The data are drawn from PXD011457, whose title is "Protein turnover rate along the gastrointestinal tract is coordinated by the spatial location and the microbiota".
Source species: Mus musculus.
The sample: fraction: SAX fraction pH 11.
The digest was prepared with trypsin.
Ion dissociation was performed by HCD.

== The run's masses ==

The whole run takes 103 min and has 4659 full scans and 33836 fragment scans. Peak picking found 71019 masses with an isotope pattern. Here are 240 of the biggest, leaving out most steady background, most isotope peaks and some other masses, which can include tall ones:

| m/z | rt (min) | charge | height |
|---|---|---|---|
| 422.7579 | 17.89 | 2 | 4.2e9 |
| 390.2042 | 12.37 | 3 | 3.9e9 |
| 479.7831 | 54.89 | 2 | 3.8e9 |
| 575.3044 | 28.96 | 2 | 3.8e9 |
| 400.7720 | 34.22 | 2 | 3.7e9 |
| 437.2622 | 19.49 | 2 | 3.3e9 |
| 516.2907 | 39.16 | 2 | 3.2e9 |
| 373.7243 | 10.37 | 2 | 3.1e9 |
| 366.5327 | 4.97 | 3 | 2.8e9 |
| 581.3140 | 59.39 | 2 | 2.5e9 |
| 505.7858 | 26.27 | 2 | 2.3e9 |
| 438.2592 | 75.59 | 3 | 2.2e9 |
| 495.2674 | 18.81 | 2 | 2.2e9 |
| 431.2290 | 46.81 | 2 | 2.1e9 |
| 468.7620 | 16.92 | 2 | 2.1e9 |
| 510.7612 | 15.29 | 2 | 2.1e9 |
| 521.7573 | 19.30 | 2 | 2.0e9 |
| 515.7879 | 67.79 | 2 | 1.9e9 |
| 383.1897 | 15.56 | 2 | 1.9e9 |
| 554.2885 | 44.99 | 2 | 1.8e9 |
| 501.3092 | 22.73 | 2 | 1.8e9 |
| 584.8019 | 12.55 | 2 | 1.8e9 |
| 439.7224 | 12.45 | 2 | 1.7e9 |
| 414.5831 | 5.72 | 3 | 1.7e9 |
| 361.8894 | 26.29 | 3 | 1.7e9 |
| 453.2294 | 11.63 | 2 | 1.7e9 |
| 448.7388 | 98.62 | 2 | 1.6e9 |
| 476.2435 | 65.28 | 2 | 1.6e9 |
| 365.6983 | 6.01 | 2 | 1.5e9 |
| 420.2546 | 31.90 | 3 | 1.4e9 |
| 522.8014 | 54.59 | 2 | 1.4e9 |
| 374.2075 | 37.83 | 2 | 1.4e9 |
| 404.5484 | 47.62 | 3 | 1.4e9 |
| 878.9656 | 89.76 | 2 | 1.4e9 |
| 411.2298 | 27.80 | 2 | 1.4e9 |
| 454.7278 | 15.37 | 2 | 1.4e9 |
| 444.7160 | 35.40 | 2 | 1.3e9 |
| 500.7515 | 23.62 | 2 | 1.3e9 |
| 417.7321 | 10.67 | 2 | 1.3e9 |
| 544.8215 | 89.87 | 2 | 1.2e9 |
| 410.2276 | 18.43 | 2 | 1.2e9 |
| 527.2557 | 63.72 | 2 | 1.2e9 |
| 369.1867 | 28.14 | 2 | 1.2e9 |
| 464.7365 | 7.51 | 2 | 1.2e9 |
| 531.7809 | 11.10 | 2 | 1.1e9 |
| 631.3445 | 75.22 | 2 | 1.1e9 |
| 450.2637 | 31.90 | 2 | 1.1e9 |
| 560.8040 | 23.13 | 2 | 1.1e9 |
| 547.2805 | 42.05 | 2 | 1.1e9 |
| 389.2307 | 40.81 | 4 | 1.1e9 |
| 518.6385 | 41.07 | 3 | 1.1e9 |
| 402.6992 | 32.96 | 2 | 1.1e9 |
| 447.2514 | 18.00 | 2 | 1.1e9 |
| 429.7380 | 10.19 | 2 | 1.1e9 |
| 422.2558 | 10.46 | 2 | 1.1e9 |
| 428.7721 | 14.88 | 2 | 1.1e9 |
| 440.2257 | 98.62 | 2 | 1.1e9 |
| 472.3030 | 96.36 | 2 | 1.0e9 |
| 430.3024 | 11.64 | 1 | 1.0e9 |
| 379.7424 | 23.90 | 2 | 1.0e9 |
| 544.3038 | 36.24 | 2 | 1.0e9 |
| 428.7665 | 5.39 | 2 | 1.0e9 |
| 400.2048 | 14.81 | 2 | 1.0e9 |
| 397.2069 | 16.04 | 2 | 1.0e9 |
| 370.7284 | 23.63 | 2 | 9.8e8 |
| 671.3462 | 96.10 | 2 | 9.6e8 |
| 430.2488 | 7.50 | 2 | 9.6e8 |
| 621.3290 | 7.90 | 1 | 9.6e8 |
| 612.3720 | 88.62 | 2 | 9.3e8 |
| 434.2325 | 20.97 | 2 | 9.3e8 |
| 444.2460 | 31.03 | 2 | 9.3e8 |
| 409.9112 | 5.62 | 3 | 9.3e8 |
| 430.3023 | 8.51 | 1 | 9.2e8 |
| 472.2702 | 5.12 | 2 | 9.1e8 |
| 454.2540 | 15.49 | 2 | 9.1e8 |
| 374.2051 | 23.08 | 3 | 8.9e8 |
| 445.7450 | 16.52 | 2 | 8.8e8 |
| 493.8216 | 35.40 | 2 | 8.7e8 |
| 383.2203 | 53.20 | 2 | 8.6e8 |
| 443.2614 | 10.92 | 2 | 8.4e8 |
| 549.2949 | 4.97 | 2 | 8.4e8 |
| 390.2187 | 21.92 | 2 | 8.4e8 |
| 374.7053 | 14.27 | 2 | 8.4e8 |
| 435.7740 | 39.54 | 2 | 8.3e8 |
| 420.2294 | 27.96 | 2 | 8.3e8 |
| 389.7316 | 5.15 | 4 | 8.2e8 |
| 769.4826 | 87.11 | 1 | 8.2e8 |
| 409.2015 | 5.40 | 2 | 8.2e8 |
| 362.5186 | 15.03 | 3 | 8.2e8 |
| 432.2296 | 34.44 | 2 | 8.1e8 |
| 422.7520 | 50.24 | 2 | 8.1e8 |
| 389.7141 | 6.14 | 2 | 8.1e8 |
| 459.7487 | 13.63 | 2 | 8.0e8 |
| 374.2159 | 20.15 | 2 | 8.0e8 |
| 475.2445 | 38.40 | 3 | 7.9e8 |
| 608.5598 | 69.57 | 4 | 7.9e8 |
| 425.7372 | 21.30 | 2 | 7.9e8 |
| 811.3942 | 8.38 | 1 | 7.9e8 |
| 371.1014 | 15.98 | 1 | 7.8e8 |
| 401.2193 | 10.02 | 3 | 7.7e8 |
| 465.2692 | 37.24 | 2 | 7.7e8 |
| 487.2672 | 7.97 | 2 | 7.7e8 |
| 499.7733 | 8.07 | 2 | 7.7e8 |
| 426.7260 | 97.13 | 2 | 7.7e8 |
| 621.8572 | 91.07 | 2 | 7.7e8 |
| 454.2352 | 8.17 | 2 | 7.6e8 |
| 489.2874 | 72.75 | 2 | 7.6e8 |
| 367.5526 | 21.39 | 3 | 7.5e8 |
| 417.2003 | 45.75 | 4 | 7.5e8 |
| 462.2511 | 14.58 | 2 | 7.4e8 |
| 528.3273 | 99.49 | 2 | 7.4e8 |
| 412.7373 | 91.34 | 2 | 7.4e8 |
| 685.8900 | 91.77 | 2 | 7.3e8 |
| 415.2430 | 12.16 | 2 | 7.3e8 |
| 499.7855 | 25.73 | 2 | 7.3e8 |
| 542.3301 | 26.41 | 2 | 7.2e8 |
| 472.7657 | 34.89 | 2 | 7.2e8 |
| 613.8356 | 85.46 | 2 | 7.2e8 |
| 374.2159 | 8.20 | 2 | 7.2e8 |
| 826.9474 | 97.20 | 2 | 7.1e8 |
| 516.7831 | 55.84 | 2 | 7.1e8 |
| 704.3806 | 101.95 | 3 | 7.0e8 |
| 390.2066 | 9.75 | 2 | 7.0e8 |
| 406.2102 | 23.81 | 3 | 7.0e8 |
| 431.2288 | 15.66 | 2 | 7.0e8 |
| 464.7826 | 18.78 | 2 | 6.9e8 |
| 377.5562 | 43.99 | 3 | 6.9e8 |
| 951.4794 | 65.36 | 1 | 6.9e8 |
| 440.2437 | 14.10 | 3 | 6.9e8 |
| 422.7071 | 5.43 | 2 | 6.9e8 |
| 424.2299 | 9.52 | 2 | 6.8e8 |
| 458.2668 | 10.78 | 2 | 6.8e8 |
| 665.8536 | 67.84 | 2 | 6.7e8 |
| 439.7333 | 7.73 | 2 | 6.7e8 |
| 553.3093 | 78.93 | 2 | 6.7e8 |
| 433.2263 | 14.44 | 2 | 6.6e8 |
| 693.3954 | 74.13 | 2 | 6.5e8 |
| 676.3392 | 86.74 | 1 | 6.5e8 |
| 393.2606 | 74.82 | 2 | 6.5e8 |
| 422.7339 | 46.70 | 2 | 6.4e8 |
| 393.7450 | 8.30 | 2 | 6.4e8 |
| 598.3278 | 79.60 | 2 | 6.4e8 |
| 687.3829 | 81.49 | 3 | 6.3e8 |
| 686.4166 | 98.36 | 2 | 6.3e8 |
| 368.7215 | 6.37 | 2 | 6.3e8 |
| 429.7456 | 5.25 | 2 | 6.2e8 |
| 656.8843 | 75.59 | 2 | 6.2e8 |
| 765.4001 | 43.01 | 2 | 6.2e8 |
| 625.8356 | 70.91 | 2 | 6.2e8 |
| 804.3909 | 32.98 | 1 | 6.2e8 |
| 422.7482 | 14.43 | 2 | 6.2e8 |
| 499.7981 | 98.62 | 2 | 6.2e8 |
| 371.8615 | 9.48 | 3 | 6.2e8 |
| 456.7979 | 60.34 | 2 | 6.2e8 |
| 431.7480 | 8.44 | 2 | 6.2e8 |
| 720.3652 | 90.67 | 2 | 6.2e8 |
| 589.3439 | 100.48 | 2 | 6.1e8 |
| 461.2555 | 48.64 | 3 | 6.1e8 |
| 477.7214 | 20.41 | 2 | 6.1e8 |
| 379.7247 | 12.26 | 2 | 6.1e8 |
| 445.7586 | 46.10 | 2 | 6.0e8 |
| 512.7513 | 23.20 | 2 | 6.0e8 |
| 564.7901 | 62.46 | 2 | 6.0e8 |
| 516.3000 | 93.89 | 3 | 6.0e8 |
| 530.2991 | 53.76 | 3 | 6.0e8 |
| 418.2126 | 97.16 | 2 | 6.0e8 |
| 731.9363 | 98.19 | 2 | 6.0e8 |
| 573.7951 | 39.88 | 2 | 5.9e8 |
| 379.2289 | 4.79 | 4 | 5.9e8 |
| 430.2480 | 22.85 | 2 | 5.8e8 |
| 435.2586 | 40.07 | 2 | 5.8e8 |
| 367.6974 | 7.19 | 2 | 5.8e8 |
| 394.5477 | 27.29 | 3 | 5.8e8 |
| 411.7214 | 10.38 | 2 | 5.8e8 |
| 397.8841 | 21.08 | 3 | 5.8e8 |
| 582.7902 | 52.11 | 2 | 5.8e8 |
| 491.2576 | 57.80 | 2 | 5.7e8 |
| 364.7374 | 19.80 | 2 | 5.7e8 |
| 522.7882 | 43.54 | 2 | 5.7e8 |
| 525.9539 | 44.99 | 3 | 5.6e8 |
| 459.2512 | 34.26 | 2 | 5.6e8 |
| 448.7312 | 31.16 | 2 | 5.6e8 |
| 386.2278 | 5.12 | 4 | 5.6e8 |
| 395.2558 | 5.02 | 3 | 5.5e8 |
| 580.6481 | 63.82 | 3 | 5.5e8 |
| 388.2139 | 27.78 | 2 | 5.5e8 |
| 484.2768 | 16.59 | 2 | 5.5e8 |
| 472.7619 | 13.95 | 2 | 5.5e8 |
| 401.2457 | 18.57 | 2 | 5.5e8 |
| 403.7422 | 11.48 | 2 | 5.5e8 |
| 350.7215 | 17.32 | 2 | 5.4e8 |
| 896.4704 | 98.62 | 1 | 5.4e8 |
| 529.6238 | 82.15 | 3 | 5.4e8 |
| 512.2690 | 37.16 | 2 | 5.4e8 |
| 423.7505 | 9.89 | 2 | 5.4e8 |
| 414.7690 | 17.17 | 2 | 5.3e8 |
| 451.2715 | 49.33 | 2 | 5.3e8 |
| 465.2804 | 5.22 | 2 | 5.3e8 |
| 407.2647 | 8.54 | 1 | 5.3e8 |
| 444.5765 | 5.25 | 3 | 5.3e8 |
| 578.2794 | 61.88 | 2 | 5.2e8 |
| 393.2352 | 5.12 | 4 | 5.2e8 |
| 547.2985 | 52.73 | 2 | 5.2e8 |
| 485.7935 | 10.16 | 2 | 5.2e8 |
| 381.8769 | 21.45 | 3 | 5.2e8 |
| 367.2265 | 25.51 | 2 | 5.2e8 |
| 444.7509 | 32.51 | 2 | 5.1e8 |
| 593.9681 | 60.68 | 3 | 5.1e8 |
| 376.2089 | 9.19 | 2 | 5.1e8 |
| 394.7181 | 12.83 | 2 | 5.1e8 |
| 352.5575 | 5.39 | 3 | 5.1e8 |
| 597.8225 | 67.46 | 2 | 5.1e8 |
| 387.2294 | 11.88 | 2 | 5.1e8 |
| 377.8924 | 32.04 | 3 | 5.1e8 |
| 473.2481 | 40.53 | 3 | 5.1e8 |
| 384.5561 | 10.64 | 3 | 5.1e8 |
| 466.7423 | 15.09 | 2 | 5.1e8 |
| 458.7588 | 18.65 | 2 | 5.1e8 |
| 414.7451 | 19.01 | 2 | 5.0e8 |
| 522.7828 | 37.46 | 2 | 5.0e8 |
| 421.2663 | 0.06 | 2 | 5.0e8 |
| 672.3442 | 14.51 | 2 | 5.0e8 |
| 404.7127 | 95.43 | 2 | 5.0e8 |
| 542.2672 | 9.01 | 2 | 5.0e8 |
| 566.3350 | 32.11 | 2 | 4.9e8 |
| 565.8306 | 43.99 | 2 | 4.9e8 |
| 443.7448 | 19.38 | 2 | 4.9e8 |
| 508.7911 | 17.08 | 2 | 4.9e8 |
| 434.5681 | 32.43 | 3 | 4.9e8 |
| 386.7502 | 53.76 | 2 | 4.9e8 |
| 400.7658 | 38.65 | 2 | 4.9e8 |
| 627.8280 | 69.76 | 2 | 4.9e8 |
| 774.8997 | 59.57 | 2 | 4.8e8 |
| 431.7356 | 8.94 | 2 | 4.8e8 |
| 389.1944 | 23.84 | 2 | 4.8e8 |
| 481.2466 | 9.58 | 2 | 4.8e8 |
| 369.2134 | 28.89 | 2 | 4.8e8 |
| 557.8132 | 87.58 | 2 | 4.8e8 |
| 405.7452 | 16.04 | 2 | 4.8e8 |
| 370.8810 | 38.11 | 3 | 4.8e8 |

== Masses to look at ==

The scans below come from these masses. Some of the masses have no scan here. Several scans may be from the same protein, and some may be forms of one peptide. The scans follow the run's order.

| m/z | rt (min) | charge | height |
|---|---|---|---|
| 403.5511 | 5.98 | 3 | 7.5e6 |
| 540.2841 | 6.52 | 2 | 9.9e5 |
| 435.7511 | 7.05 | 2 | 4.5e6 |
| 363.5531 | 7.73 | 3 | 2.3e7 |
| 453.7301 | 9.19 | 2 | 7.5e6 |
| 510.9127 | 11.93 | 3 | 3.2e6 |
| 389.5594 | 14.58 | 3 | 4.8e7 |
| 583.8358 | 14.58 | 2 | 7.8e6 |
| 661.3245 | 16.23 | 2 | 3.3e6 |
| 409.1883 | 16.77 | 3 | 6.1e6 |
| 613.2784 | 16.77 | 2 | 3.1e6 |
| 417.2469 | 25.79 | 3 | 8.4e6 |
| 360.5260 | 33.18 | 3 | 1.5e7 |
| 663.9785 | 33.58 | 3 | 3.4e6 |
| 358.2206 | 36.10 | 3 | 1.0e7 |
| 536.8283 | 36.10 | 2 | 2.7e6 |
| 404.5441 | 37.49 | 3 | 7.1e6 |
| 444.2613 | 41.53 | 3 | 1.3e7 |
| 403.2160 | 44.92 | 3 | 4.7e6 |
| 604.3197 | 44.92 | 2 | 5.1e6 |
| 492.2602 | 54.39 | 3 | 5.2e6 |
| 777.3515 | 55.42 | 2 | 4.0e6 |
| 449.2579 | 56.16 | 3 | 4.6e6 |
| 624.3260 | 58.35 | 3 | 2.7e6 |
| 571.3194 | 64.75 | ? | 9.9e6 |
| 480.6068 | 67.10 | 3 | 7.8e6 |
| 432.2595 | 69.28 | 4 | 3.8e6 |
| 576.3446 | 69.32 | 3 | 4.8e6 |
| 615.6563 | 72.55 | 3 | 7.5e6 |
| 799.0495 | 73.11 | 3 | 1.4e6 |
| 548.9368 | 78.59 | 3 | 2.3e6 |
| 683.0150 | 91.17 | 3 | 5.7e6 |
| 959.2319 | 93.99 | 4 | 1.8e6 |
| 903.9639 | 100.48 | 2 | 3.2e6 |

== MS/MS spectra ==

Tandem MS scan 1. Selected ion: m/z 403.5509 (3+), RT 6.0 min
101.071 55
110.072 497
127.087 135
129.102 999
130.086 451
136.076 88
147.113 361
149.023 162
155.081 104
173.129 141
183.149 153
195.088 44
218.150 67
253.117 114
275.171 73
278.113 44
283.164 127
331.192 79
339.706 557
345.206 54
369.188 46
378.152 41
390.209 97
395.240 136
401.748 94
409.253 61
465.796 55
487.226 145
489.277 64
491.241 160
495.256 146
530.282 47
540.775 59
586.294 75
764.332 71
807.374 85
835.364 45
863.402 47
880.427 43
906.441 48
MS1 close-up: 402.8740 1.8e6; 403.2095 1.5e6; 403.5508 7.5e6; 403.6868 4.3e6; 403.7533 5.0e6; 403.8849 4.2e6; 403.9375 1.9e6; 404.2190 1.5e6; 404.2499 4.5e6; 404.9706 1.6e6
Match: KVTGGRN[Deamidated]GYGAK (95%)
Annotation: y1-H2O = 129.10 | y1-NH3 = 130.09 | immonium Y = 136.08 | y1 = 147.11 | y2 = 218.15 | y3 = 275.17 | int. GYG = 278.11 | y10 2+ = 491.24 | y5 = 495.26 | y11 2+ = 540.78 | y9-NH3 = 863.40 | y9 = 880.43

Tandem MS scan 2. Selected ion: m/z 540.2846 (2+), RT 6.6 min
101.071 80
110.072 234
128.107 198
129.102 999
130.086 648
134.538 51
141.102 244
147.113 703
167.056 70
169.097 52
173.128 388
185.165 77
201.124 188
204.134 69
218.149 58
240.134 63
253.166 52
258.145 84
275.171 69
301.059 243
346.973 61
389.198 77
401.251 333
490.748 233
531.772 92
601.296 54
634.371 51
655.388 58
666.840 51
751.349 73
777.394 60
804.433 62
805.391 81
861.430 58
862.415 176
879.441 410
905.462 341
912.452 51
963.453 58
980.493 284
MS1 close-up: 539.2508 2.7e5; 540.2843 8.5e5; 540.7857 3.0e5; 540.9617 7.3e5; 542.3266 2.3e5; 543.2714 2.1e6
Relative to scan 1, the neutral mass is about 129.08 Da lighter. Shared peaks include that scan's y1, y2 and y3.
Match: VTGGRNGYGAK (99%)
Annotation: y1-H2O = 129.10 | y1-NH3 = 130.09 | y1 = 147.11 | a2 = 173.13 | b2 = 201.12 | y2 = 218.15 | b3-H2O = 240.13 | b3 = 258.15 | y3 = 275.17 | y10 2+ = 490.75 | p-NH3 2+ = 531.77 | a8 = 777.39 | b8 = 805.39 | b9 = 862.42 | y9 = 879.44 | y10-NH3 = 963.45 | y10 = 980.49

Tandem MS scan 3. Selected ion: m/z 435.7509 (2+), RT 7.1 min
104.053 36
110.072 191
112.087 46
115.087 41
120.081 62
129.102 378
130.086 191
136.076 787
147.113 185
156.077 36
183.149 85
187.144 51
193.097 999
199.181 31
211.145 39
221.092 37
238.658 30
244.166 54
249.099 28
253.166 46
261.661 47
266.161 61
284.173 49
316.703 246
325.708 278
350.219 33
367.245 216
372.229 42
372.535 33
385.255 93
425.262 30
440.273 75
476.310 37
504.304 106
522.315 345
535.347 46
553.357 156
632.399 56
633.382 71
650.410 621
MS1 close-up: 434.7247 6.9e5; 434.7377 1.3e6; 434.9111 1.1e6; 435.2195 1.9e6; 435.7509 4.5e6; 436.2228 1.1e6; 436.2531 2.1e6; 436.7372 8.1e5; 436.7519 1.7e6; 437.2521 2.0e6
Match: GYPLRHK (95%)
Annotation: immonium H = 110.07 | immonium R-NH3 = 112.09 | y1-H2O = 129.10 | y1-NH3 = 130.09 | immonium Y = 136.08 | y1 = 147.11 | int. PL-CO = 183.15 | a2 = 193.10 | int. PL = 211.15 | b2 = 221.09 | y2-H2O = 266.16 | y2 = 284.17 | y5 2+ = 325.71 | int. PLR = 367.25 | y3 = 440.27 | int. PLRH = 504.30 | y4-H2O = 535.35 | y4 = 553.36 | y5-NH3 = 633.38 | y5 = 650.41

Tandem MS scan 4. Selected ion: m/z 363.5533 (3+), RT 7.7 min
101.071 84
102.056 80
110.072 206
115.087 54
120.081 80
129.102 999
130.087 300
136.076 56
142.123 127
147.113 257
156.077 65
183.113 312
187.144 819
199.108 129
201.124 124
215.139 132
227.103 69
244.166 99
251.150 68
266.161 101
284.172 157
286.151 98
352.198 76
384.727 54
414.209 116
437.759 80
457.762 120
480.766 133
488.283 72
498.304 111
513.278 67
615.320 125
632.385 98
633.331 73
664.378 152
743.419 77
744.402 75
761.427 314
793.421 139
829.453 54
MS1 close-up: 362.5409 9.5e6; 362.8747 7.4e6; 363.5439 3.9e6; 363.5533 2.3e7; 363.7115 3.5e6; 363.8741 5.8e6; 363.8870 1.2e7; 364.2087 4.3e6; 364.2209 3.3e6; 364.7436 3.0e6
Match: ITIENRSKK (99%)
Annotation: immonium E = 102.06 | y1-H2O = 129.10 | y1-NH3 = 130.09 | y1 = 147.11 | a2 = 187.14 | b2 = 215.14 | y7 2+ = 437.76 | y8 2+ = 488.28 | int. IENR = 513.28 | y5 = 632.39 | y6-H2O = 743.42 | y6-NH3 = 744.40 | y6 = 761.43

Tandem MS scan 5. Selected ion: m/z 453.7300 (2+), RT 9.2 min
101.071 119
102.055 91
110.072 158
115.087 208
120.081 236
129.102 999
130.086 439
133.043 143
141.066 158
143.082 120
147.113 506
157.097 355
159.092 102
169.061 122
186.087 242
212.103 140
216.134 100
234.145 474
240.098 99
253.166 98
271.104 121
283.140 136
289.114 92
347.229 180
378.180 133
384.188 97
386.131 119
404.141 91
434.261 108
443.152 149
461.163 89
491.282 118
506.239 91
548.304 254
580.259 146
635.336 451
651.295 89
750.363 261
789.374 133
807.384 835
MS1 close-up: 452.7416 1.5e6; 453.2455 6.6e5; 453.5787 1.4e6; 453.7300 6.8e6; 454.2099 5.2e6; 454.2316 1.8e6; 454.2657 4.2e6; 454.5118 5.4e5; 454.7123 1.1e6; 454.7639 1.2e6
Match: VGDSGGSISK (99%)
Annotation: a2 = 129.10 | y1-NH3 = 130.09 | y1 = 147.11 | b2 = 157.10 | y2-H2O = 216.13 | y2 = 234.15 | int. SGGS = 289.11 | y3 = 347.23 | y4 = 434.26 | y5 = 491.28 | y6 = 548.30 | y7 = 635.34 | y8 = 750.36 | y9-H2O = 789.37 | y9 = 807.38

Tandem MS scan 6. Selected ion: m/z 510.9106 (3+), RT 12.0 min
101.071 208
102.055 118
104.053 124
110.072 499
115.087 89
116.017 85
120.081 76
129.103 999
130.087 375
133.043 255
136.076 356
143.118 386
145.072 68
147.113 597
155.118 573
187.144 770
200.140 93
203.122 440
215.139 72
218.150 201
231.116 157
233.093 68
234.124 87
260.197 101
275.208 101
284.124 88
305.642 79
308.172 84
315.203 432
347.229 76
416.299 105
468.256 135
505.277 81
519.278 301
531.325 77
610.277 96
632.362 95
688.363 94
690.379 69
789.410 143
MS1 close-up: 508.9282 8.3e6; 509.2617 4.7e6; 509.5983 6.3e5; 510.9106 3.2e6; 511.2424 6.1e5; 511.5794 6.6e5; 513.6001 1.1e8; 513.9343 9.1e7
Match: [Carbamidomethyl]-IHMGNC[Carbamidomethyl]AENTAKK (35%); anything else (65%)
Annotation: immonium E = 102.06 | immonium M = 104.05 | immonium H = 110.07 | y1-H2O = 129.10 | y1-NH3 = 130.09 | immonium C(cam) = 133.04 | a1 = 143.12 | y1 = 147.11 | y2 = 275.21 | b5 2+ = 305.64 | b2 = 308.17 | b5 = 610.28 | y6 = 690.38

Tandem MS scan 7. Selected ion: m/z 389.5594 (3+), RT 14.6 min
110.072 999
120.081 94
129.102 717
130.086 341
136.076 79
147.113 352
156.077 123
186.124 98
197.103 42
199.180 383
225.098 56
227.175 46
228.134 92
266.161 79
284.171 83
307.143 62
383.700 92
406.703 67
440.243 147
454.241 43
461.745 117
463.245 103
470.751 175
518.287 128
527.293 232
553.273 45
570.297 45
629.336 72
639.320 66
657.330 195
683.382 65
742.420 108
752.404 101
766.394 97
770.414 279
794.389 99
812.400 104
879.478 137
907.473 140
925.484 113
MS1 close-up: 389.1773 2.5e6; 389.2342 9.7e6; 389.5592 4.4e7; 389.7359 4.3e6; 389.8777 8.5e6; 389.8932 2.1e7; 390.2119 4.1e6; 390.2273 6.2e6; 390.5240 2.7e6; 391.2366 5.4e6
Match: ILNVREASHK (90%)
Annotation: immonium H = 110.07 | y1-H2O = 129.10 | y1-NH3 = 130.09 | y1 = 147.11 | int. SH-CO = 197.10 | a2 = 199.18 | int. SH = 225.10 | b2 = 227.18 | int. LN = 228.13 | y2-H2O = 266.16 | y2 = 284.17 | y8-H2O 2+ = 461.75 | y8 2+ = 470.75 | y9-H2O 2+ = 518.29 | y9 2+ = 527.29 | y5-H2O = 553.27

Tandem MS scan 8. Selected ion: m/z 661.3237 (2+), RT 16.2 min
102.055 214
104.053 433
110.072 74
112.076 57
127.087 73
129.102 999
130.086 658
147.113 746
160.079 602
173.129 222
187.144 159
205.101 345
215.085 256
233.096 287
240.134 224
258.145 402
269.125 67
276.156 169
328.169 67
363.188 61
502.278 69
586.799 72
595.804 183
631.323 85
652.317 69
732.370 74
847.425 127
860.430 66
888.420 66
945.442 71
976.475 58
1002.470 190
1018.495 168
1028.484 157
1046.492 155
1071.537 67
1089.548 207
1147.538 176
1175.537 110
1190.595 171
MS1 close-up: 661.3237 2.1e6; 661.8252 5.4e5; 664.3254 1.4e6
Match: MTLEREQGTEK (99%)
Annotation: immonium E = 102.06 | immonium M = 104.05 | y1-H2O = 129.10 | y1-NH3 = 130.09 | y1 = 147.11 | a2 = 205.10 | b2-H2O = 215.09 | b2 = 233.10 | y2-H2O = 258.15 | y2 = 276.16 | b3-H2O = 328.17 | y10-H2O 2+ = 586.80 | y10 2+ = 595.80 | b5 = 631.32 | p-H2O 2+ = 652.32 | y7 = 847.43 | a7 = 860.43 | b7 = 888.42 | b8 = 945.44 | y8 = 976.48 | a9 = 1018.50 | b9-H2O = 1028.48 | b9 = 1046.49 | y9-H2O = 1071.54 | y9 = 1089.55 | a10 = 1147.54 | b10 = 1175.54 | y10 = 1190.60

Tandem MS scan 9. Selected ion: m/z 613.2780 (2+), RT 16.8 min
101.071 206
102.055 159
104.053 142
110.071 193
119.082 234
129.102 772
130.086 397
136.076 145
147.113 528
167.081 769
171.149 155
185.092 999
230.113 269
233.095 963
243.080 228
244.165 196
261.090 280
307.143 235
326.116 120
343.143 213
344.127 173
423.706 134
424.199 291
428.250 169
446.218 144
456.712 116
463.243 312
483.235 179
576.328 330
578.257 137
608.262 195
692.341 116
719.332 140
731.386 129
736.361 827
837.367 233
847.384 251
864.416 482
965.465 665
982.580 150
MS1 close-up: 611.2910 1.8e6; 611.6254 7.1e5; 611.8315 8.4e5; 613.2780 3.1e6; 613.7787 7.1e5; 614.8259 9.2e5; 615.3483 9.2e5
Match: EMTQC[Carbamidomethyl]LRC[Carbamidomethyl]K (99%)
Annotation: immonium Q = 101.07 | a1 = 102.06 | immonium M = 104.05 | y1-H2O = 129.10 | y1-NH3 = 130.09 | y1 = 147.11 | int. TQ = 230.11 | a2 = 233.10 | b2-H2O = 243.08 | b2 = 261.09 | y2 = 307.14 | b3-H2O = 344.13 | y6-NH3 2+ = 424.20 | y3-NH3 = 446.22 | y3 = 463.24 | y7 2+ = 483.24 | y4 = 576.33 | y5-NH3 = 719.33 | y5 = 736.36 | y6-NH3 = 847.38 | y6 = 864.42 | y7 = 965.47

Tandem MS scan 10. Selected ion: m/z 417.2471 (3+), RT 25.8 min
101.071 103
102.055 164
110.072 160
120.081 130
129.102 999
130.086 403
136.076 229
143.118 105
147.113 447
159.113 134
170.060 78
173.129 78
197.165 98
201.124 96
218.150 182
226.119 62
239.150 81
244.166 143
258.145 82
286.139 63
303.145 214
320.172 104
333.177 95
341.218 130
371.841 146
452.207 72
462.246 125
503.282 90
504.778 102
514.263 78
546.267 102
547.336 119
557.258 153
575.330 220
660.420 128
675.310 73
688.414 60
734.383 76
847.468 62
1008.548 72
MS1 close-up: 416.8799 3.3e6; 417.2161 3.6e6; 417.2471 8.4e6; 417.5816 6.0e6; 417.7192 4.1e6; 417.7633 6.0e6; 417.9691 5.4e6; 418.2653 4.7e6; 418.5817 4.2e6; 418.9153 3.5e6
Match: KLSVERVYQK (60%); anything else (40%)
Annotation: immonium Q = 101.07 | immonium E = 102.06 | y1-H2O = 129.10 | y1-NH3 = 130.09 | immonium Y = 136.08 | y1 = 147.11 | y2-NH3 = 258.15 | y8 2+ = 504.78 | y8 = 1008.55
Another precursor seems to contribute: YRPEEAGIDAK, charge 3, m/z 416.88; its peaks: y2 = 218.15 | b2 = 320.17 | y3 = 333.18 | y5 = 503.28 | b4 = 546.27 | b5 = 675.31

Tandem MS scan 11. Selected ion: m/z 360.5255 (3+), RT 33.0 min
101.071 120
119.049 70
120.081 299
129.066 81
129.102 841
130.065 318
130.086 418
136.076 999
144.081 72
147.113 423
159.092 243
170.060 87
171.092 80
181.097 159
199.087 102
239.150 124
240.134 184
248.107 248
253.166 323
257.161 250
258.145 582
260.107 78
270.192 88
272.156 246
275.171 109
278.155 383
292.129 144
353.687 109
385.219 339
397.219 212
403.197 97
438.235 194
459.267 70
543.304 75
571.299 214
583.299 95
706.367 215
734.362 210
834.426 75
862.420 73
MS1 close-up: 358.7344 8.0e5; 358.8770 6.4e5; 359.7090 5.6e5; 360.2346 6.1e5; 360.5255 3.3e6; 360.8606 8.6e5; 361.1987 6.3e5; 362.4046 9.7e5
Same neutral mass as scan 2, at another charge, but 26 min later. The peaks in common include that scan's b3, b9, y1 and y3.
Match: VTGGRNGYGAK (95%)
Annotation: y1-H2O = 129.10 | y1-NH3 = 130.09 | immonium Y = 136.08 | y1 = 147.11 | b3-H2O = 240.13 | y3-H2O = 257.16 | b3 = 258.15 | y3 = 275.17 | int. YGA = 292.13 | b8 2+ = 403.20 | y4 = 438.24 | a9 = 834.43 | b9 = 862.42

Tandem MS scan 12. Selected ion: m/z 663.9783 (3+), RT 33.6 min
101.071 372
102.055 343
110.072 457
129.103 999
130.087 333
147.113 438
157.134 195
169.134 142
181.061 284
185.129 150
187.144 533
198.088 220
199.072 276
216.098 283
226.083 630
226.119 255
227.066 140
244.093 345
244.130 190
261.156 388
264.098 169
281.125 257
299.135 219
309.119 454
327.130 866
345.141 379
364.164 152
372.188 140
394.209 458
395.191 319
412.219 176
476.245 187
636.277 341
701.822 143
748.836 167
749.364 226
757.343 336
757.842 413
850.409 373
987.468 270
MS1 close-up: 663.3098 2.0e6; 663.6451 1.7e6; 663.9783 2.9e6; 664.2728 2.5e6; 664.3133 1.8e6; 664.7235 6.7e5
Match: ENTIQSEQAHTLC[Carbamidomethyl]SQNK as its M+2 isotope (99%)
Annotation: immonium Q = 101.07 | a1 = 102.06 | immonium H = 110.07 | y1-H2O = 129.10 | y1-NH3 = 130.09 | y1 = 147.11 | a2 = 216.10 | b2-H2O = 226.08 | b2-NH3 = 227.07 | b2 = 244.09 | y2-NH3 = 244.13 | y2 = 261.16 | b3-H2O = 327.13 | b3 = 345.14 | y3-NH3 = 372.19 | y4 = 476.25 | y5 = 636.28 | y12 2+ = 701.82 | y6 = 749.36 | y13-NH3 2+ = 757.34 | y13-NH3 2+ iso1 = 757.84 | y7 = 850.41 | y8 = 987.47

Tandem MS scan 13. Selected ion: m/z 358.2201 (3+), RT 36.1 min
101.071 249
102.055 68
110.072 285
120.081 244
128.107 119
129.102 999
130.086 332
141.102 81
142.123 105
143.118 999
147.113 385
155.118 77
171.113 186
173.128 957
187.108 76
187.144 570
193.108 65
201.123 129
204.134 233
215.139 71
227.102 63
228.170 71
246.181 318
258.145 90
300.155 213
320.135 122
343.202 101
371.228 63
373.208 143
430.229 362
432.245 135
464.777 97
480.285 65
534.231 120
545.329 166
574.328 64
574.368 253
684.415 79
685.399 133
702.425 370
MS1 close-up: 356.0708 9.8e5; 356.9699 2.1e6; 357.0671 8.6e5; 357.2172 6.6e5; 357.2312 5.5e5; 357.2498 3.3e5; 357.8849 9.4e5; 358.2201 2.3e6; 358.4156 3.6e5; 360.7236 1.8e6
Match: LSGLQTRLGK (99%)
Annotation: immonium Q = 101.07 | y1-H2O = 129.10 | y1-NH3 = 130.09 | y1 = 147.11 | a2 = 173.13 | y2-NH3 = 187.11 | b2 = 201.12 | y2 = 204.13 | b3 = 258.15 | y6-NH3 2+ = 343.20 | b4 = 371.23 | y9 2+ = 480.29 | y5 = 574.37 | y6-H2O = 684.42 | y6-NH3 = 685.40 | y6 = 702.43

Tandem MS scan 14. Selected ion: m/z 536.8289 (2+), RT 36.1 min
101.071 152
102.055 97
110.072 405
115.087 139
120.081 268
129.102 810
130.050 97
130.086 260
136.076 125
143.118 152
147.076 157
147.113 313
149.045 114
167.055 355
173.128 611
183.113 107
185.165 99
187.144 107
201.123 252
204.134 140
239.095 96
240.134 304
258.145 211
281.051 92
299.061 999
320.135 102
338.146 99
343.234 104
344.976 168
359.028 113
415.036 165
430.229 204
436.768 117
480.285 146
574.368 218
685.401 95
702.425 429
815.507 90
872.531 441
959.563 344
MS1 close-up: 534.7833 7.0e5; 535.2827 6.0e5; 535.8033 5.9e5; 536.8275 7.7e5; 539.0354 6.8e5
Same neutral mass as scan 13, at another charge and at about the same time. Shared peaks include that scan's b2, b3, y1, y2, y5, y6 and y9 2+.
Match: LSGLQTRLGK (99%)
Annotation: immonium Q = 101.07 | y1-H2O = 129.10 | y1-NH3 = 130.09 | y1 = 147.11 | a2 = 173.13 | b2-H2O = 183.11 | b2 = 201.12 | y2 = 204.13 | b3-H2O = 240.13 | b3 = 258.15 | y8 2+ = 436.77 | y9 2+ = 480.29 | y5 = 574.37 | y6-NH3 = 685.40 | y6 = 702.43 | y7 = 815.51 | y8 = 872.53 | y9 = 959.56

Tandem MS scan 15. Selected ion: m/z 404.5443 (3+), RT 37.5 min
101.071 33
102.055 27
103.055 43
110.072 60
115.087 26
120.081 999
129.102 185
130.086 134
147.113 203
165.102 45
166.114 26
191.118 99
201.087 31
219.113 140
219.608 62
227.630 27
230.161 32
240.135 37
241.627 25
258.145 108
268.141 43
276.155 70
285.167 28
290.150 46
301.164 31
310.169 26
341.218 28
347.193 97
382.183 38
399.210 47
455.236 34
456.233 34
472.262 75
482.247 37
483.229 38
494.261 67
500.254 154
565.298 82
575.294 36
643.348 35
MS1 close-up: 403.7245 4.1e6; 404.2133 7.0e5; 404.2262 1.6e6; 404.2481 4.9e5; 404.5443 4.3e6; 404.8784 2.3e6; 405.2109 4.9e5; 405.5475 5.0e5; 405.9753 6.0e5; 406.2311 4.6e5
Match: QRNTFAFAEK (99%)
Annotation: a1 = 101.07 | immonium E = 102.06 | immonium F = 120.08 | y1-H2O = 129.10 | y1-NH3 = 130.09 | y1 = 147.11 | int. FA-CO = 191.12 | int. AE = 201.09 | int. FA = 219.11 | b4-H2O 2+ = 241.63 | y2-H2O = 258.15 | b2-NH3 = 268.14 | y2 = 276.16 | b2 = 285.17 | int. AFA = 290.15 | y3 = 347.19 | b3-NH3 = 382.18 | b3 = 399.21 | a4 = 472.26 | b4-H2O = 482.25 | b4-NH3 = 483.23 | y4 = 494.26 | b4 = 500.25 | y5 = 565.30

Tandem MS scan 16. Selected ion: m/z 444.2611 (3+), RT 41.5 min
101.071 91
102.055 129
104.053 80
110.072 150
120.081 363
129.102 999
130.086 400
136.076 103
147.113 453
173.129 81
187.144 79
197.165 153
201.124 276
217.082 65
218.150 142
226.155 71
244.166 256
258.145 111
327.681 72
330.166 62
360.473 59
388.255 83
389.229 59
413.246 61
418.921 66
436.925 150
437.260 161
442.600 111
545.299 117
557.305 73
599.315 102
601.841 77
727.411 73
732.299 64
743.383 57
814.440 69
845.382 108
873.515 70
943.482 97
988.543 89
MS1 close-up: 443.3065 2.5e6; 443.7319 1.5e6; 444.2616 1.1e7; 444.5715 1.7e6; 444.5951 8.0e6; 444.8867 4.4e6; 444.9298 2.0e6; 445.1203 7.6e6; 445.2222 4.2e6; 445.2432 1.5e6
Match: KLTDLQRSLEK (99%)
Annotation: immonium Q = 101.07 | immonium E = 102.06 | y1-H2O = 129.10 | y1-NH3 = 130.09 | y1 = 147.11 | y2-H2O = 258.15 | int. LTD = 330.17 | y7 2+ = 437.26 | y9 2+ = 545.30 | y10 2+ = 601.84 | y7 = 873.52 | y8 = 988.54

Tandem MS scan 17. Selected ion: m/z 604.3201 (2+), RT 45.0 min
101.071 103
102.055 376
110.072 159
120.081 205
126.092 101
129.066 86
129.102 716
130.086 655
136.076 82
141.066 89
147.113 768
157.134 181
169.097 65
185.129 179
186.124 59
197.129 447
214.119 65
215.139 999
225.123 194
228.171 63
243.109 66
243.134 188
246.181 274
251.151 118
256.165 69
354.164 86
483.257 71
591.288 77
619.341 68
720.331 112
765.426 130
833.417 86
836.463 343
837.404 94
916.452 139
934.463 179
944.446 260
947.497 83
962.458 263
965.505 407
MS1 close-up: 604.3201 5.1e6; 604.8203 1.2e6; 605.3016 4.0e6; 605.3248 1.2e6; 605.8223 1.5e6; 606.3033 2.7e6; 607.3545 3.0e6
Match: ELEAFRSEVK (99%)
Annotation: a1 = 102.06 | immonium F = 120.08 | y1-H2O = 129.10 | y1-NH3 = 130.09 | y1 = 147.11 | a2 = 215.14 | b2-H2O = 225.12 | y2-H2O = 228.17 | b2 = 243.13 | y2 = 246.18 | b3-H2O = 354.16 | y8 2+ = 483.26 | y6 = 765.43 | b7 = 833.42 | y7 = 836.46 | a8 = 934.46 | b8-H2O = 944.45 | y8-H2O = 947.50 | b8 = 962.46 | y8 = 965.51

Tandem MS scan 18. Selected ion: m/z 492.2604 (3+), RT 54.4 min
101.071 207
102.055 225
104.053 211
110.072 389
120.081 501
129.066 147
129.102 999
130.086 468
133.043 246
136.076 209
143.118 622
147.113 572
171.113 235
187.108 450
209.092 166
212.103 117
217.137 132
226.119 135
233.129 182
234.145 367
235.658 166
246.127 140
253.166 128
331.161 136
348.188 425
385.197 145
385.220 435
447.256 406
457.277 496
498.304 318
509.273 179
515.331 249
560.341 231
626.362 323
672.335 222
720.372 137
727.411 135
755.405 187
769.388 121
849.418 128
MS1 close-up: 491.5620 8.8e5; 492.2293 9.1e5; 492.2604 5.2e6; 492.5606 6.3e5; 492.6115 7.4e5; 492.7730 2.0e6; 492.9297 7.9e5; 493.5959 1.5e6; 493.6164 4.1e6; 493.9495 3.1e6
Match: LRDLQEC[Carbamidomethyl]LVNSK (99%)
Annotation: immonium Q = 101.07 | immonium E = 102.06 | y1-H2O = 129.10 | y1-NH3 = 130.09 | immonium C(cam) = 133.04 | y1 = 147.11 | y2 = 234.15 | b2-NH3 = 253.17 | y3-NH3 = 331.16 | y3 = 348.19 | b3 = 385.22 | y4 = 447.26 | b4 = 498.30 | y5 = 560.34 | b5 = 626.36 | y11-H2O 2+ = 672.34 | y6 = 720.37 | a6 = 727.41 | b6 = 755.41 | y7 = 849.42

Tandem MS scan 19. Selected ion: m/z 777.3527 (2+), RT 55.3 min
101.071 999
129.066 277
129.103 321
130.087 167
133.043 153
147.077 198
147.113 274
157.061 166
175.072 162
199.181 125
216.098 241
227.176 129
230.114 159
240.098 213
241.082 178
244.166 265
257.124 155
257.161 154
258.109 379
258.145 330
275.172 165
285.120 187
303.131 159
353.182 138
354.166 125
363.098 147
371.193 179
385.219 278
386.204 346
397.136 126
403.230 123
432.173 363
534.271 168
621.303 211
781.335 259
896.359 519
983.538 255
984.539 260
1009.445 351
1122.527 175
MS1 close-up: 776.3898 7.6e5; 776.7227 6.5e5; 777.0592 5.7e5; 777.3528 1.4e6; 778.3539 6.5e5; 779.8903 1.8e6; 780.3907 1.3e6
Match: SSQELLDC[Carbamidomethyl]SMQQK (99%)
Annotation: immonium Q = 101.07 | y1-H2O = 129.10 | y1-NH3 = 130.09 | immonium C(cam) = 133.04 | a2 = 147.08 | y1 = 147.11 | b2-H2O = 157.06 | b2 = 175.07 | int. LL-CO = 199.18 | int. SQ = 216.10 | int. LL = 227.18 | int. QE-CO = 230.11 | int. QE-H2O = 240.10 | int. QQ = 257.12 | y2-H2O = 257.16 | int. QE = 258.11 | y2-NH3 = 258.15 | y2 = 275.17 | b3-H2O = 285.12 | b3 = 303.13 | int. QEL-H2O = 353.18 | int. DC[Carbamidomethyl]S = 363.10 | int. QEL = 371.19 | y3-H2O = 385.22 | y3-NH3 = 386.20 | y3 = 403.23 | b4 = 432.17 | y4 = 534.27 | y5 = 621.30 | y6 = 781.34 | y7 = 896.36 | y8 = 1009.45 | y9 = 1122.53

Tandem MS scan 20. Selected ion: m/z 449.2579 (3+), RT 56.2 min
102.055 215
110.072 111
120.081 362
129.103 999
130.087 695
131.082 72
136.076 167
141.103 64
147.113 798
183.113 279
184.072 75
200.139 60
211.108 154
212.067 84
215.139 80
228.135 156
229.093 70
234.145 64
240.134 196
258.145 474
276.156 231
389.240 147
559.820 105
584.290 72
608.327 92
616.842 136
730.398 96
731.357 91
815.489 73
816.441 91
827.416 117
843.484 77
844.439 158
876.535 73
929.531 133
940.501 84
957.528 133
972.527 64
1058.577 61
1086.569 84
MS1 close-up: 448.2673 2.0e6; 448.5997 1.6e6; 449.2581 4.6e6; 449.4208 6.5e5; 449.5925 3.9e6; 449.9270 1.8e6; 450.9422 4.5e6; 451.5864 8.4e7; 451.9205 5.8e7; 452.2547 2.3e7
Match: LNNQARFILEK (99%)
Annotation: immonium E = 102.06 | immonium F = 120.08 | y1-H2O = 129.10 | y1-NH3 = 130.09 | y1 = 147.11 | a2 = 200.14 | b2-NH3 = 211.11 | b2 = 228.14 | int. NN = 229.09 | y2-H2O = 258.15 | y2 = 276.16 | y3 = 389.24 | y9 2+ = 559.82 | y10-NH3 2+ = 608.33 | y10 2+ = 616.84 | b7-NH3 = 827.42 | b7 = 844.44 | y7 = 876.54 | a8 = 929.53 | b8-NH3 = 940.50 | b8 = 957.53

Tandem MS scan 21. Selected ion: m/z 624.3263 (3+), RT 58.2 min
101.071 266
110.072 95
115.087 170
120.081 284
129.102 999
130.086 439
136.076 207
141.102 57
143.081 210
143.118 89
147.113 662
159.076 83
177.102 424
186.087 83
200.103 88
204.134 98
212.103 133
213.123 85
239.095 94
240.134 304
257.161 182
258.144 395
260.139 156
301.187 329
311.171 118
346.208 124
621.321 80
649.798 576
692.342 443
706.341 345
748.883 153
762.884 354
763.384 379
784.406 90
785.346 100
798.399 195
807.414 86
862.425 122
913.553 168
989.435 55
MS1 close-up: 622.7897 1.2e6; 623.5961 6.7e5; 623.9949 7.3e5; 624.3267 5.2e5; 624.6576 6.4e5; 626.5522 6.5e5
Match: APDERRQEMANILAQK as its M+1 isotope (90%)
Annotation: immonium Q = 101.07 | y1-H2O = 129.10 | y1-NH3 = 130.09 | a2 = 141.10 | y1 = 147.11 | y2-H2O = 257.16 | y2-NH3 = 258.14 | y3 = 346.21 | b11 2+ = 649.80 | b12 2+ = 706.34 | b13 2+ = 762.88 | b13 2+ iso1 = 763.38 | b14 2+ = 798.40 | b15 2+ = 862.43

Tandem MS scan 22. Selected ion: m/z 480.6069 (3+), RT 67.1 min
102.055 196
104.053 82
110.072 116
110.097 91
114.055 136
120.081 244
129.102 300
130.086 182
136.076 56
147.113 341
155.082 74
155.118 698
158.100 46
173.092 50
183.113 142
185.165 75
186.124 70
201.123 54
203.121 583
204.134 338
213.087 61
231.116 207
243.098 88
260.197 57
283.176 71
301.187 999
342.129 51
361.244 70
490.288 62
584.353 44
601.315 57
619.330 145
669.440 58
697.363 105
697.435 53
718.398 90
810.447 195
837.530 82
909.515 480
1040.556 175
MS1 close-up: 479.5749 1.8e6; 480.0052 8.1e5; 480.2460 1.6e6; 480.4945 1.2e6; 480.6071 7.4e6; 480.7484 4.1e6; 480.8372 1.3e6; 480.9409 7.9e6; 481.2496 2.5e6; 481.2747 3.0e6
Match: VMVITRNLPDPGK (90%)
Annotation: immonium M = 104.05 | y1-H2O = 129.10 | y1-NH3 = 130.09 | y1 = 147.11 | y2-H2O = 186.12 | a2 = 203.12 | y2 = 204.13 | b2 = 231.12 | y3-H2O = 283.18 | y3 = 301.19

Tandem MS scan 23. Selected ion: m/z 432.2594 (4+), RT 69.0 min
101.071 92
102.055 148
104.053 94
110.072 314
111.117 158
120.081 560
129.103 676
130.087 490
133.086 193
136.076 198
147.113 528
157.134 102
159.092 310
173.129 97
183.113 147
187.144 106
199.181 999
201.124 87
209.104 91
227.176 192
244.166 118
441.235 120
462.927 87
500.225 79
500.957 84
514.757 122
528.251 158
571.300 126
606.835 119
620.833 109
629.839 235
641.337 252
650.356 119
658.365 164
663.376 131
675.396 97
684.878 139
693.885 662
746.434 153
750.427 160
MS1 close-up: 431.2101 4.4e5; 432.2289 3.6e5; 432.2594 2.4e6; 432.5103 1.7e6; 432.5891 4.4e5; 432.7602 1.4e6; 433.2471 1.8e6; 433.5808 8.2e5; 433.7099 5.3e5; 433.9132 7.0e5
Match: ILIANRGEIAC[Carbamidomethyl]RVIK (90%)
Annotation: immonium E = 102.06 | y1-H2O = 129.10 | y1-NH3 = 130.09 | y1 = 147.11 | a2 = 199.18 | b2 = 227.18 | y12 3+ = 462.93 | y11 2+ = 658.37 | y5 = 675.40 | y12-H2O 2+ = 684.88 | y12 2+ = 693.89 | y6 = 746.43 | y13 2+ = 750.43

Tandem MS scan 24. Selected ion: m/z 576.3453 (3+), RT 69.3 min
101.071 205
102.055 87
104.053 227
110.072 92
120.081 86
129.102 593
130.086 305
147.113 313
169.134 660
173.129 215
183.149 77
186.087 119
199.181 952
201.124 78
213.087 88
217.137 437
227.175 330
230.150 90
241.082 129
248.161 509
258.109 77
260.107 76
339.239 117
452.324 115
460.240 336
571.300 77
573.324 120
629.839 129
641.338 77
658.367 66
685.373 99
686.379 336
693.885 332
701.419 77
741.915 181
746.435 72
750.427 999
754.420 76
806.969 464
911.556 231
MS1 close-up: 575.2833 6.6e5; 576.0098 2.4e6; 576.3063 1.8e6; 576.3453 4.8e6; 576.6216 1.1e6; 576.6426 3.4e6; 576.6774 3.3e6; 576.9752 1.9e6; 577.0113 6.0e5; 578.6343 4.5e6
Match: ILIANRGEIAC[Carbamidomethyl]RVIK as its M+1 isotope (90%)
Annotation: immonium E = 102.06 | y1-H2O = 129.10 | y1-NH3 = 130.09 | y1 = 147.11 | int. AN = 186.09 | a2 = 199.18 | b2 = 227.18 | y11 2+ = 658.37 | y12-NH3 2+ = 685.37 | y12 2+ = 693.89 | y13-NH3 2+ = 741.92 | y6 = 746.44 | y13 2+ = 750.43 | y14 2+ = 806.97

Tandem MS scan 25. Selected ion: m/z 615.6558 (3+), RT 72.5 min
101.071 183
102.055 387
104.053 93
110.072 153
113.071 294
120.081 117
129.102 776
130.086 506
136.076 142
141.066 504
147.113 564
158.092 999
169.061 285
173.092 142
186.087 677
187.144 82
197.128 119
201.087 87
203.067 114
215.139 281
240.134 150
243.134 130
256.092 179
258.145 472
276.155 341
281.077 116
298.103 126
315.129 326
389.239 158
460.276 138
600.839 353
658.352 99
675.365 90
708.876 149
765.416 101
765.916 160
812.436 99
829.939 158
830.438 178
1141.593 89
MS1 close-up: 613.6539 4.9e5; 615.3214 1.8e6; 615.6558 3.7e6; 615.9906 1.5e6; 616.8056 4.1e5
Match: NAELTDLRQQSQALEK as its M+1 isotope (99%)
Annotation: immonium Q = 101.07 | immonium E = 102.06 | y1-H2O = 129.10 | y1-NH3 = 130.09 | y1 = 147.11 | a2 = 158.09 | b2-NH3 = 169.06 | int. AE-CO = 173.09 | b2 = 186.09 | int. LT-CO = 187.14 | int. LT-H2O = 197.13 | int. AE = 201.09 | int. LT = 215.14 | int. EL = 243.13 | y2-H2O = 258.15 | y2 = 276.16 | b3-NH3 = 298.10 | b3 = 315.13 | y3 = 389.24 | y4 = 460.28 | y10 2+ = 600.84 | y11 2+ = 658.35 | y6 = 675.37 | y12 2+ = 708.88 | y13 2+ = 765.42 | y13 2+ iso1 = 765.92 | y14 2+ = 829.94 | y14 2+ iso1 = 830.44

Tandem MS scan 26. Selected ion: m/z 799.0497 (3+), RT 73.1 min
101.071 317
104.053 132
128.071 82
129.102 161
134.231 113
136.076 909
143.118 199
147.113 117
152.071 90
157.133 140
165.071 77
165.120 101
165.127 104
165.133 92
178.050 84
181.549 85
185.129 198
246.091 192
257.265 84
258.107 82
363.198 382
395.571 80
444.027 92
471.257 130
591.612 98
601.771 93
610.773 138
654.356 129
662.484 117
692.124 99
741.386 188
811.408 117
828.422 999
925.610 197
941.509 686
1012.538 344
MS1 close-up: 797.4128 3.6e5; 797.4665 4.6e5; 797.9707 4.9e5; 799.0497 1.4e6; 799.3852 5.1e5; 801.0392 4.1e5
Match: M[Oxidation]NISRQEQDTYALSSYTRSK as its M+1 isotope (85%); anything else (15%)
Annotation: immonium Q = 101.07 | immonium M = 104.05 | y1-H2O = 129.10 | immonium Y = 136.08 | y1 = 147.11 | int. AL-CO = 157.13 | int. AL = 185.13 | int. QE = 258.11 | y8 2+ = 471.26 | y5 = 654.36 | y6 = 741.39 | y7-NH3 = 811.41 | y7 = 828.42 | y8 = 941.51 | y9 = 1012.54

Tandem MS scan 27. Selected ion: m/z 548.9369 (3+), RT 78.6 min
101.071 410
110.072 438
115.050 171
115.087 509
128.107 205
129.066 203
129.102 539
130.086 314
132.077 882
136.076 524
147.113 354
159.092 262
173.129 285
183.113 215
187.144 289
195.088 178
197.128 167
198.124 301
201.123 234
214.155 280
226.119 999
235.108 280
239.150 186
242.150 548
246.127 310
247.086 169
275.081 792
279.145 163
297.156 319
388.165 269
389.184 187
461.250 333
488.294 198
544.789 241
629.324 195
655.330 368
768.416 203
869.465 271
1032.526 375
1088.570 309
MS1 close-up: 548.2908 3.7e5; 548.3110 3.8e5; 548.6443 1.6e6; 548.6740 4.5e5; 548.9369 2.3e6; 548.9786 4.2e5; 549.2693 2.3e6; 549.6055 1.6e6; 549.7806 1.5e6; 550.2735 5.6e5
Match: NC[Carbamidomethyl]IPQYTIGHWQK (99%)
Annotation: immonium Q = 101.07 | immonium H = 110.07 | y1-H2O = 129.10 | y1-NH3 = 130.09 | immonium Y = 136.08 | y1 = 147.11 | immonium W = 159.09 | a2 = 247.09 | b2 = 275.08 | b3 = 388.17 | int. PQY = 389.18 | y3 = 461.25 | y10 2+ = 629.32 | y5 = 655.33 | y6 = 768.42 | y7 = 869.47 | y8 = 1032.53

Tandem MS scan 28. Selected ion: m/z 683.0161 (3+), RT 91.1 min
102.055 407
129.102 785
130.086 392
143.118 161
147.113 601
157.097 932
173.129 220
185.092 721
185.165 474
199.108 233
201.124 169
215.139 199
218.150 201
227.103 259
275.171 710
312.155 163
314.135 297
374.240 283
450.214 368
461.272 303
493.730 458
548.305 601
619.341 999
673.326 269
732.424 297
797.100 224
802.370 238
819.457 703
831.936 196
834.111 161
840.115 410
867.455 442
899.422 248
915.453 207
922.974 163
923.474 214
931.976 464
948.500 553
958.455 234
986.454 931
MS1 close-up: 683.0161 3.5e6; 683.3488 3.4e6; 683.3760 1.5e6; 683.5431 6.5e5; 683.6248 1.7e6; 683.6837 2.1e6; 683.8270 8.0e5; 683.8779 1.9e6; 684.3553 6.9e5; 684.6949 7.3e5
Match: SPEASRTQEIESLASSVGAK (99%)
Annotation: immonium E = 102.06 | y1-H2O = 129.10 | y1-NH3 = 130.09 | y1 = 147.11 | a2 = 157.10 | b2 = 185.09 | int. PE-CO = 199.11 | y2-NH3 = 201.12 | y2 = 218.15 | int. PE = 227.10 | y3 = 275.17 | b3 = 314.14 | y4 = 374.24 | y5 = 461.27 | b9 2+ = 493.73 | y6 = 548.31 | y7 = 619.34 | y8 = 732.42 | y9 = 819.46 | y16 2+ = 831.94 | y17 2+ = 867.46 | b18 2+ = 915.45 | y18-H2O 2+ = 922.97 | y18-H2O 2+ iso1 = 923.47 | y18 2+ = 931.98 | y10 = 948.50 | a9 = 958.46 | b9 = 986.45

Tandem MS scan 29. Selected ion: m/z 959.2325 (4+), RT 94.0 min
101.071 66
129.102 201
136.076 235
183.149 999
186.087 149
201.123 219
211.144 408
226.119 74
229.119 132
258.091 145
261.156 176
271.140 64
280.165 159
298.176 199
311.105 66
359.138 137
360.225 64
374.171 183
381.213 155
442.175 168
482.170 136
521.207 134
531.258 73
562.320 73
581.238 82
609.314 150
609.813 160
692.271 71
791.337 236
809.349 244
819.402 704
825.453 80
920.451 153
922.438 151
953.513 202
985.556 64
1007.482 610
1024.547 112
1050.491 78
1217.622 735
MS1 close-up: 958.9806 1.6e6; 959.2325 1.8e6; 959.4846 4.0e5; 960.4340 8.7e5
Match: EVYM[Oxidation]GNVIQGGEGQAPTRQATLGAGLPISTPC[Carbamidomethyl]TTVNK as its M+2 isotope (90%)
Annotation: immonium Q = 101.07 | y1-H2O = 129.10 | immonium Y = 136.08 | int. LP-CO = 183.15 | int. QG = 186.09 | a2 = 201.12 | int. LP = 211.14 | b2 = 229.12 | int. PC[Carbamidomethyl] = 258.09 | y2 = 261.16 | int. GNV = 271.14 | int. PIS-H2O = 280.17 | int. PIS = 298.18 | int. YM[Oxidation] = 311.11 | int. TPC[Carbamidomethyl] = 359.14 | y3 = 360.23 | b3-H2O = 374.17 | int. YM[Oxidation]GN = 482.17 | b4-H2O = 521.21 | y5 = 562.32 | y11 2+ = 609.31 | y11 2+ iso1 = 609.81 | b6-H2O = 692.27 | b7-H2O = 791.34 | b7 = 809.35 | y7 = 819.40 | y8 = 920.45 | b8 = 922.44 | y9 = 1007.48 | b9 = 1050.49 | y11 = 1217.62

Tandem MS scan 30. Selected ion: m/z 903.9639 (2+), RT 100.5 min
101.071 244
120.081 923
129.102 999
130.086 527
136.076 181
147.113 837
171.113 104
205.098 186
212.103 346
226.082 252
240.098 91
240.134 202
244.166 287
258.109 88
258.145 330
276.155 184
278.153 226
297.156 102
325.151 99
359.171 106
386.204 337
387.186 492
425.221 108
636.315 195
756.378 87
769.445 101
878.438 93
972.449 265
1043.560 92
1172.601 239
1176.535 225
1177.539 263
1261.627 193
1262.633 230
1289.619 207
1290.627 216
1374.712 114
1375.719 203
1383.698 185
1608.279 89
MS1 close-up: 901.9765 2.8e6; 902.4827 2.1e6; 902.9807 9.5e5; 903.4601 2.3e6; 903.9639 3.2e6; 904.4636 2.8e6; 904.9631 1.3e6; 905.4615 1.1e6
Match: KEEDLQAQ[Deamidated]ISFLQEK (20%); KEEDLQ[Deamidated]AQISFLQEK (15%); KEEDLQAQISFLQEK as its M+1 isotope (15%); anything else (50%)
Annotation, taking the likeliest candidate: immonium Q = 101.07 | immonium F = 120.08 | y1-H2O = 129.10 | y1-NH3 = 130.09 | y1 = 147.11 | b2-H2O = 240.13 | b2 = 258.15 | y2 = 276.16 | y3-H2O = 386.20 | b3 = 387.19 | a11 = 1262.63 | b11 = 1290.63

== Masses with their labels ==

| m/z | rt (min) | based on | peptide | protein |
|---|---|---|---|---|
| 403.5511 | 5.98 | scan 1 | KVTGGRN[Deamidated]GYGAK | Top2b (or a close relative) |
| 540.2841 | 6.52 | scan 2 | VTGGRNGYGAK | Top2b (or a close relative) |
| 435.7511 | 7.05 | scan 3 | GYPLRHK | Pcca |
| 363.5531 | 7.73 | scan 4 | ITIENRSKK | Top2b |
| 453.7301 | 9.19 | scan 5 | VGDSGGSISK | Akap9 |
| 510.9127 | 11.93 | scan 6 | [Carbamidomethyl]-IHMGNC[Carbamidomethyl]AENTAKK (only a guess) | Acat1, if the peptide is right |
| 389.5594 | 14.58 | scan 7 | ILNVREASHK | Top2b (or a close relative) |
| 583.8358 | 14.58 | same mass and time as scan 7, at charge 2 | ILNVREASHK | Top2b (or a close relative) |
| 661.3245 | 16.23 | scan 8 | MTLEREQGTEK | Akap9 |
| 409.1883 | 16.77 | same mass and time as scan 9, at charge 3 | EMTQC[Carbamidomethyl]LRC[Carbamidomethyl]K | Akap9 |
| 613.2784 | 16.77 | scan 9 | EMTQC[Carbamidomethyl]LRC[Carbamidomethyl]K | Akap9 |
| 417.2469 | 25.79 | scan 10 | KLSVERVYQK (uncertain) | Top2b, if the peptide is right |
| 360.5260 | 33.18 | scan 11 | VTGGRNGYGAK | Top2b (or a close relative) |
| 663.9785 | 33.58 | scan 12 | ENTIQSEQAHTLC[Carbamidomethyl]SQNK as its M+2 isotope | Akap9 |
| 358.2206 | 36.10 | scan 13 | LSGLQTRLGK | Akap9 |
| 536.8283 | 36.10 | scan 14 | LSGLQTRLGK | Akap9 |
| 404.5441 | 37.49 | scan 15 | QRNTFAFAEK | Akap9 |
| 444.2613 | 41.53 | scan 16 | KLTDLQRSLEK | Akap9 |
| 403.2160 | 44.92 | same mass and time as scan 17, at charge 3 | ELEAFRSEVK | Akap9 |
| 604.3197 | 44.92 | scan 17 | ELEAFRSEVK | Akap9 |
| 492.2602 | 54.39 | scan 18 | LRDLQEC[Carbamidomethyl]LVNSK | Akap9 |
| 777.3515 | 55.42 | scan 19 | SSQELLDC[Carbamidomethyl]SMQQK | Akap9 |
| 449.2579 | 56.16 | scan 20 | LNNQARFILEK | Top2b (or a close relative) |
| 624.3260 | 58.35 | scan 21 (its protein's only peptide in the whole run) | APDERRQEMANILAQK as its M+1 isotope | Elmo1 (rests on one peptide) |
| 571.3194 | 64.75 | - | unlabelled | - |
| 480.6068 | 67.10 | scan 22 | VMVITRNLPDPGK | Pds5b |
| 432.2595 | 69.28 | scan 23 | ILIANRGEIAC[Carbamidomethyl]RVIK | Pcca |
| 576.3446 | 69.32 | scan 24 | ILIANRGEIAC[Carbamidomethyl]RVIK as its M+1 isotope | Pcca |
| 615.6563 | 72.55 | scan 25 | NAELTDLRQQSQALEK as its M+1 isotope | Akap9 |
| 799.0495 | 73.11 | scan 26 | M[Oxidation]NISRQEQDTYALSSYTRSK as its M+1 isotope | Acat1 |
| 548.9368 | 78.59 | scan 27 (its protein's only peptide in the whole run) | NC[Carbamidomethyl]IPQYTIGHWQK | Ppox (rests on one peptide) |
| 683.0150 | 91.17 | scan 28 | SPEASRTQEIESLASSVGAK | Akap9 |
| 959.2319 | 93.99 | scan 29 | EVYM[Oxidation]GNVIQGGEGQAPTRQATLGAGLPISTPC[Carbamidomethyl]TTVNK as its M+2 isotope | Acat1 |
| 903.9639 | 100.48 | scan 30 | KEEDLQAQ[Deamidated]ISFLQEK (only a guess) | Akap9, if the peptide is right |

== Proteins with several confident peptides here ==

- Scans 1, 2, 4, 7, 11 and 20: 5 peptides of DNA topoisomerase 2-beta (Top2b, Q64511). These scans cover residues 166-177, 499-508, 1057-1067 and 1072-1080 of its 1612 residues. 4 of the peptides could also come from a close relative. Scan 10 may belong here too.
- Scans 3, 23 and 24: 2 peptides of Propionyl-CoA carboxylase alpha chain, mitochondrial (Pcca, Q91ZA3). These scans cover residues 62-76 and 375-381 of its 724 residues.
- Scans 5, 8, 9, 12, 13, 14, 15, 16, 17, 18, 19, 25 and 28: 12 peptides of A-kinase anchor protein 9 (Akap9, Q70FJ1). These scans cover residues 681-692, 825-834, 1002-1011, 1232-1241, 1431-1447, 2005-2020, 2448-2467, 2495-2505, 2777-2785, 2999-3022 and 3079-3088 of its 3797 residues. Scan 30 may belong here too.
- Scans 26 and 29: 2 peptides of Acetyl-CoA acetyltransferase, mitochondrial (Acat1, Q8QZT1). These scans cover residues 85-121 and 201-220 of its 424 residues. Scan 6 may belong here too.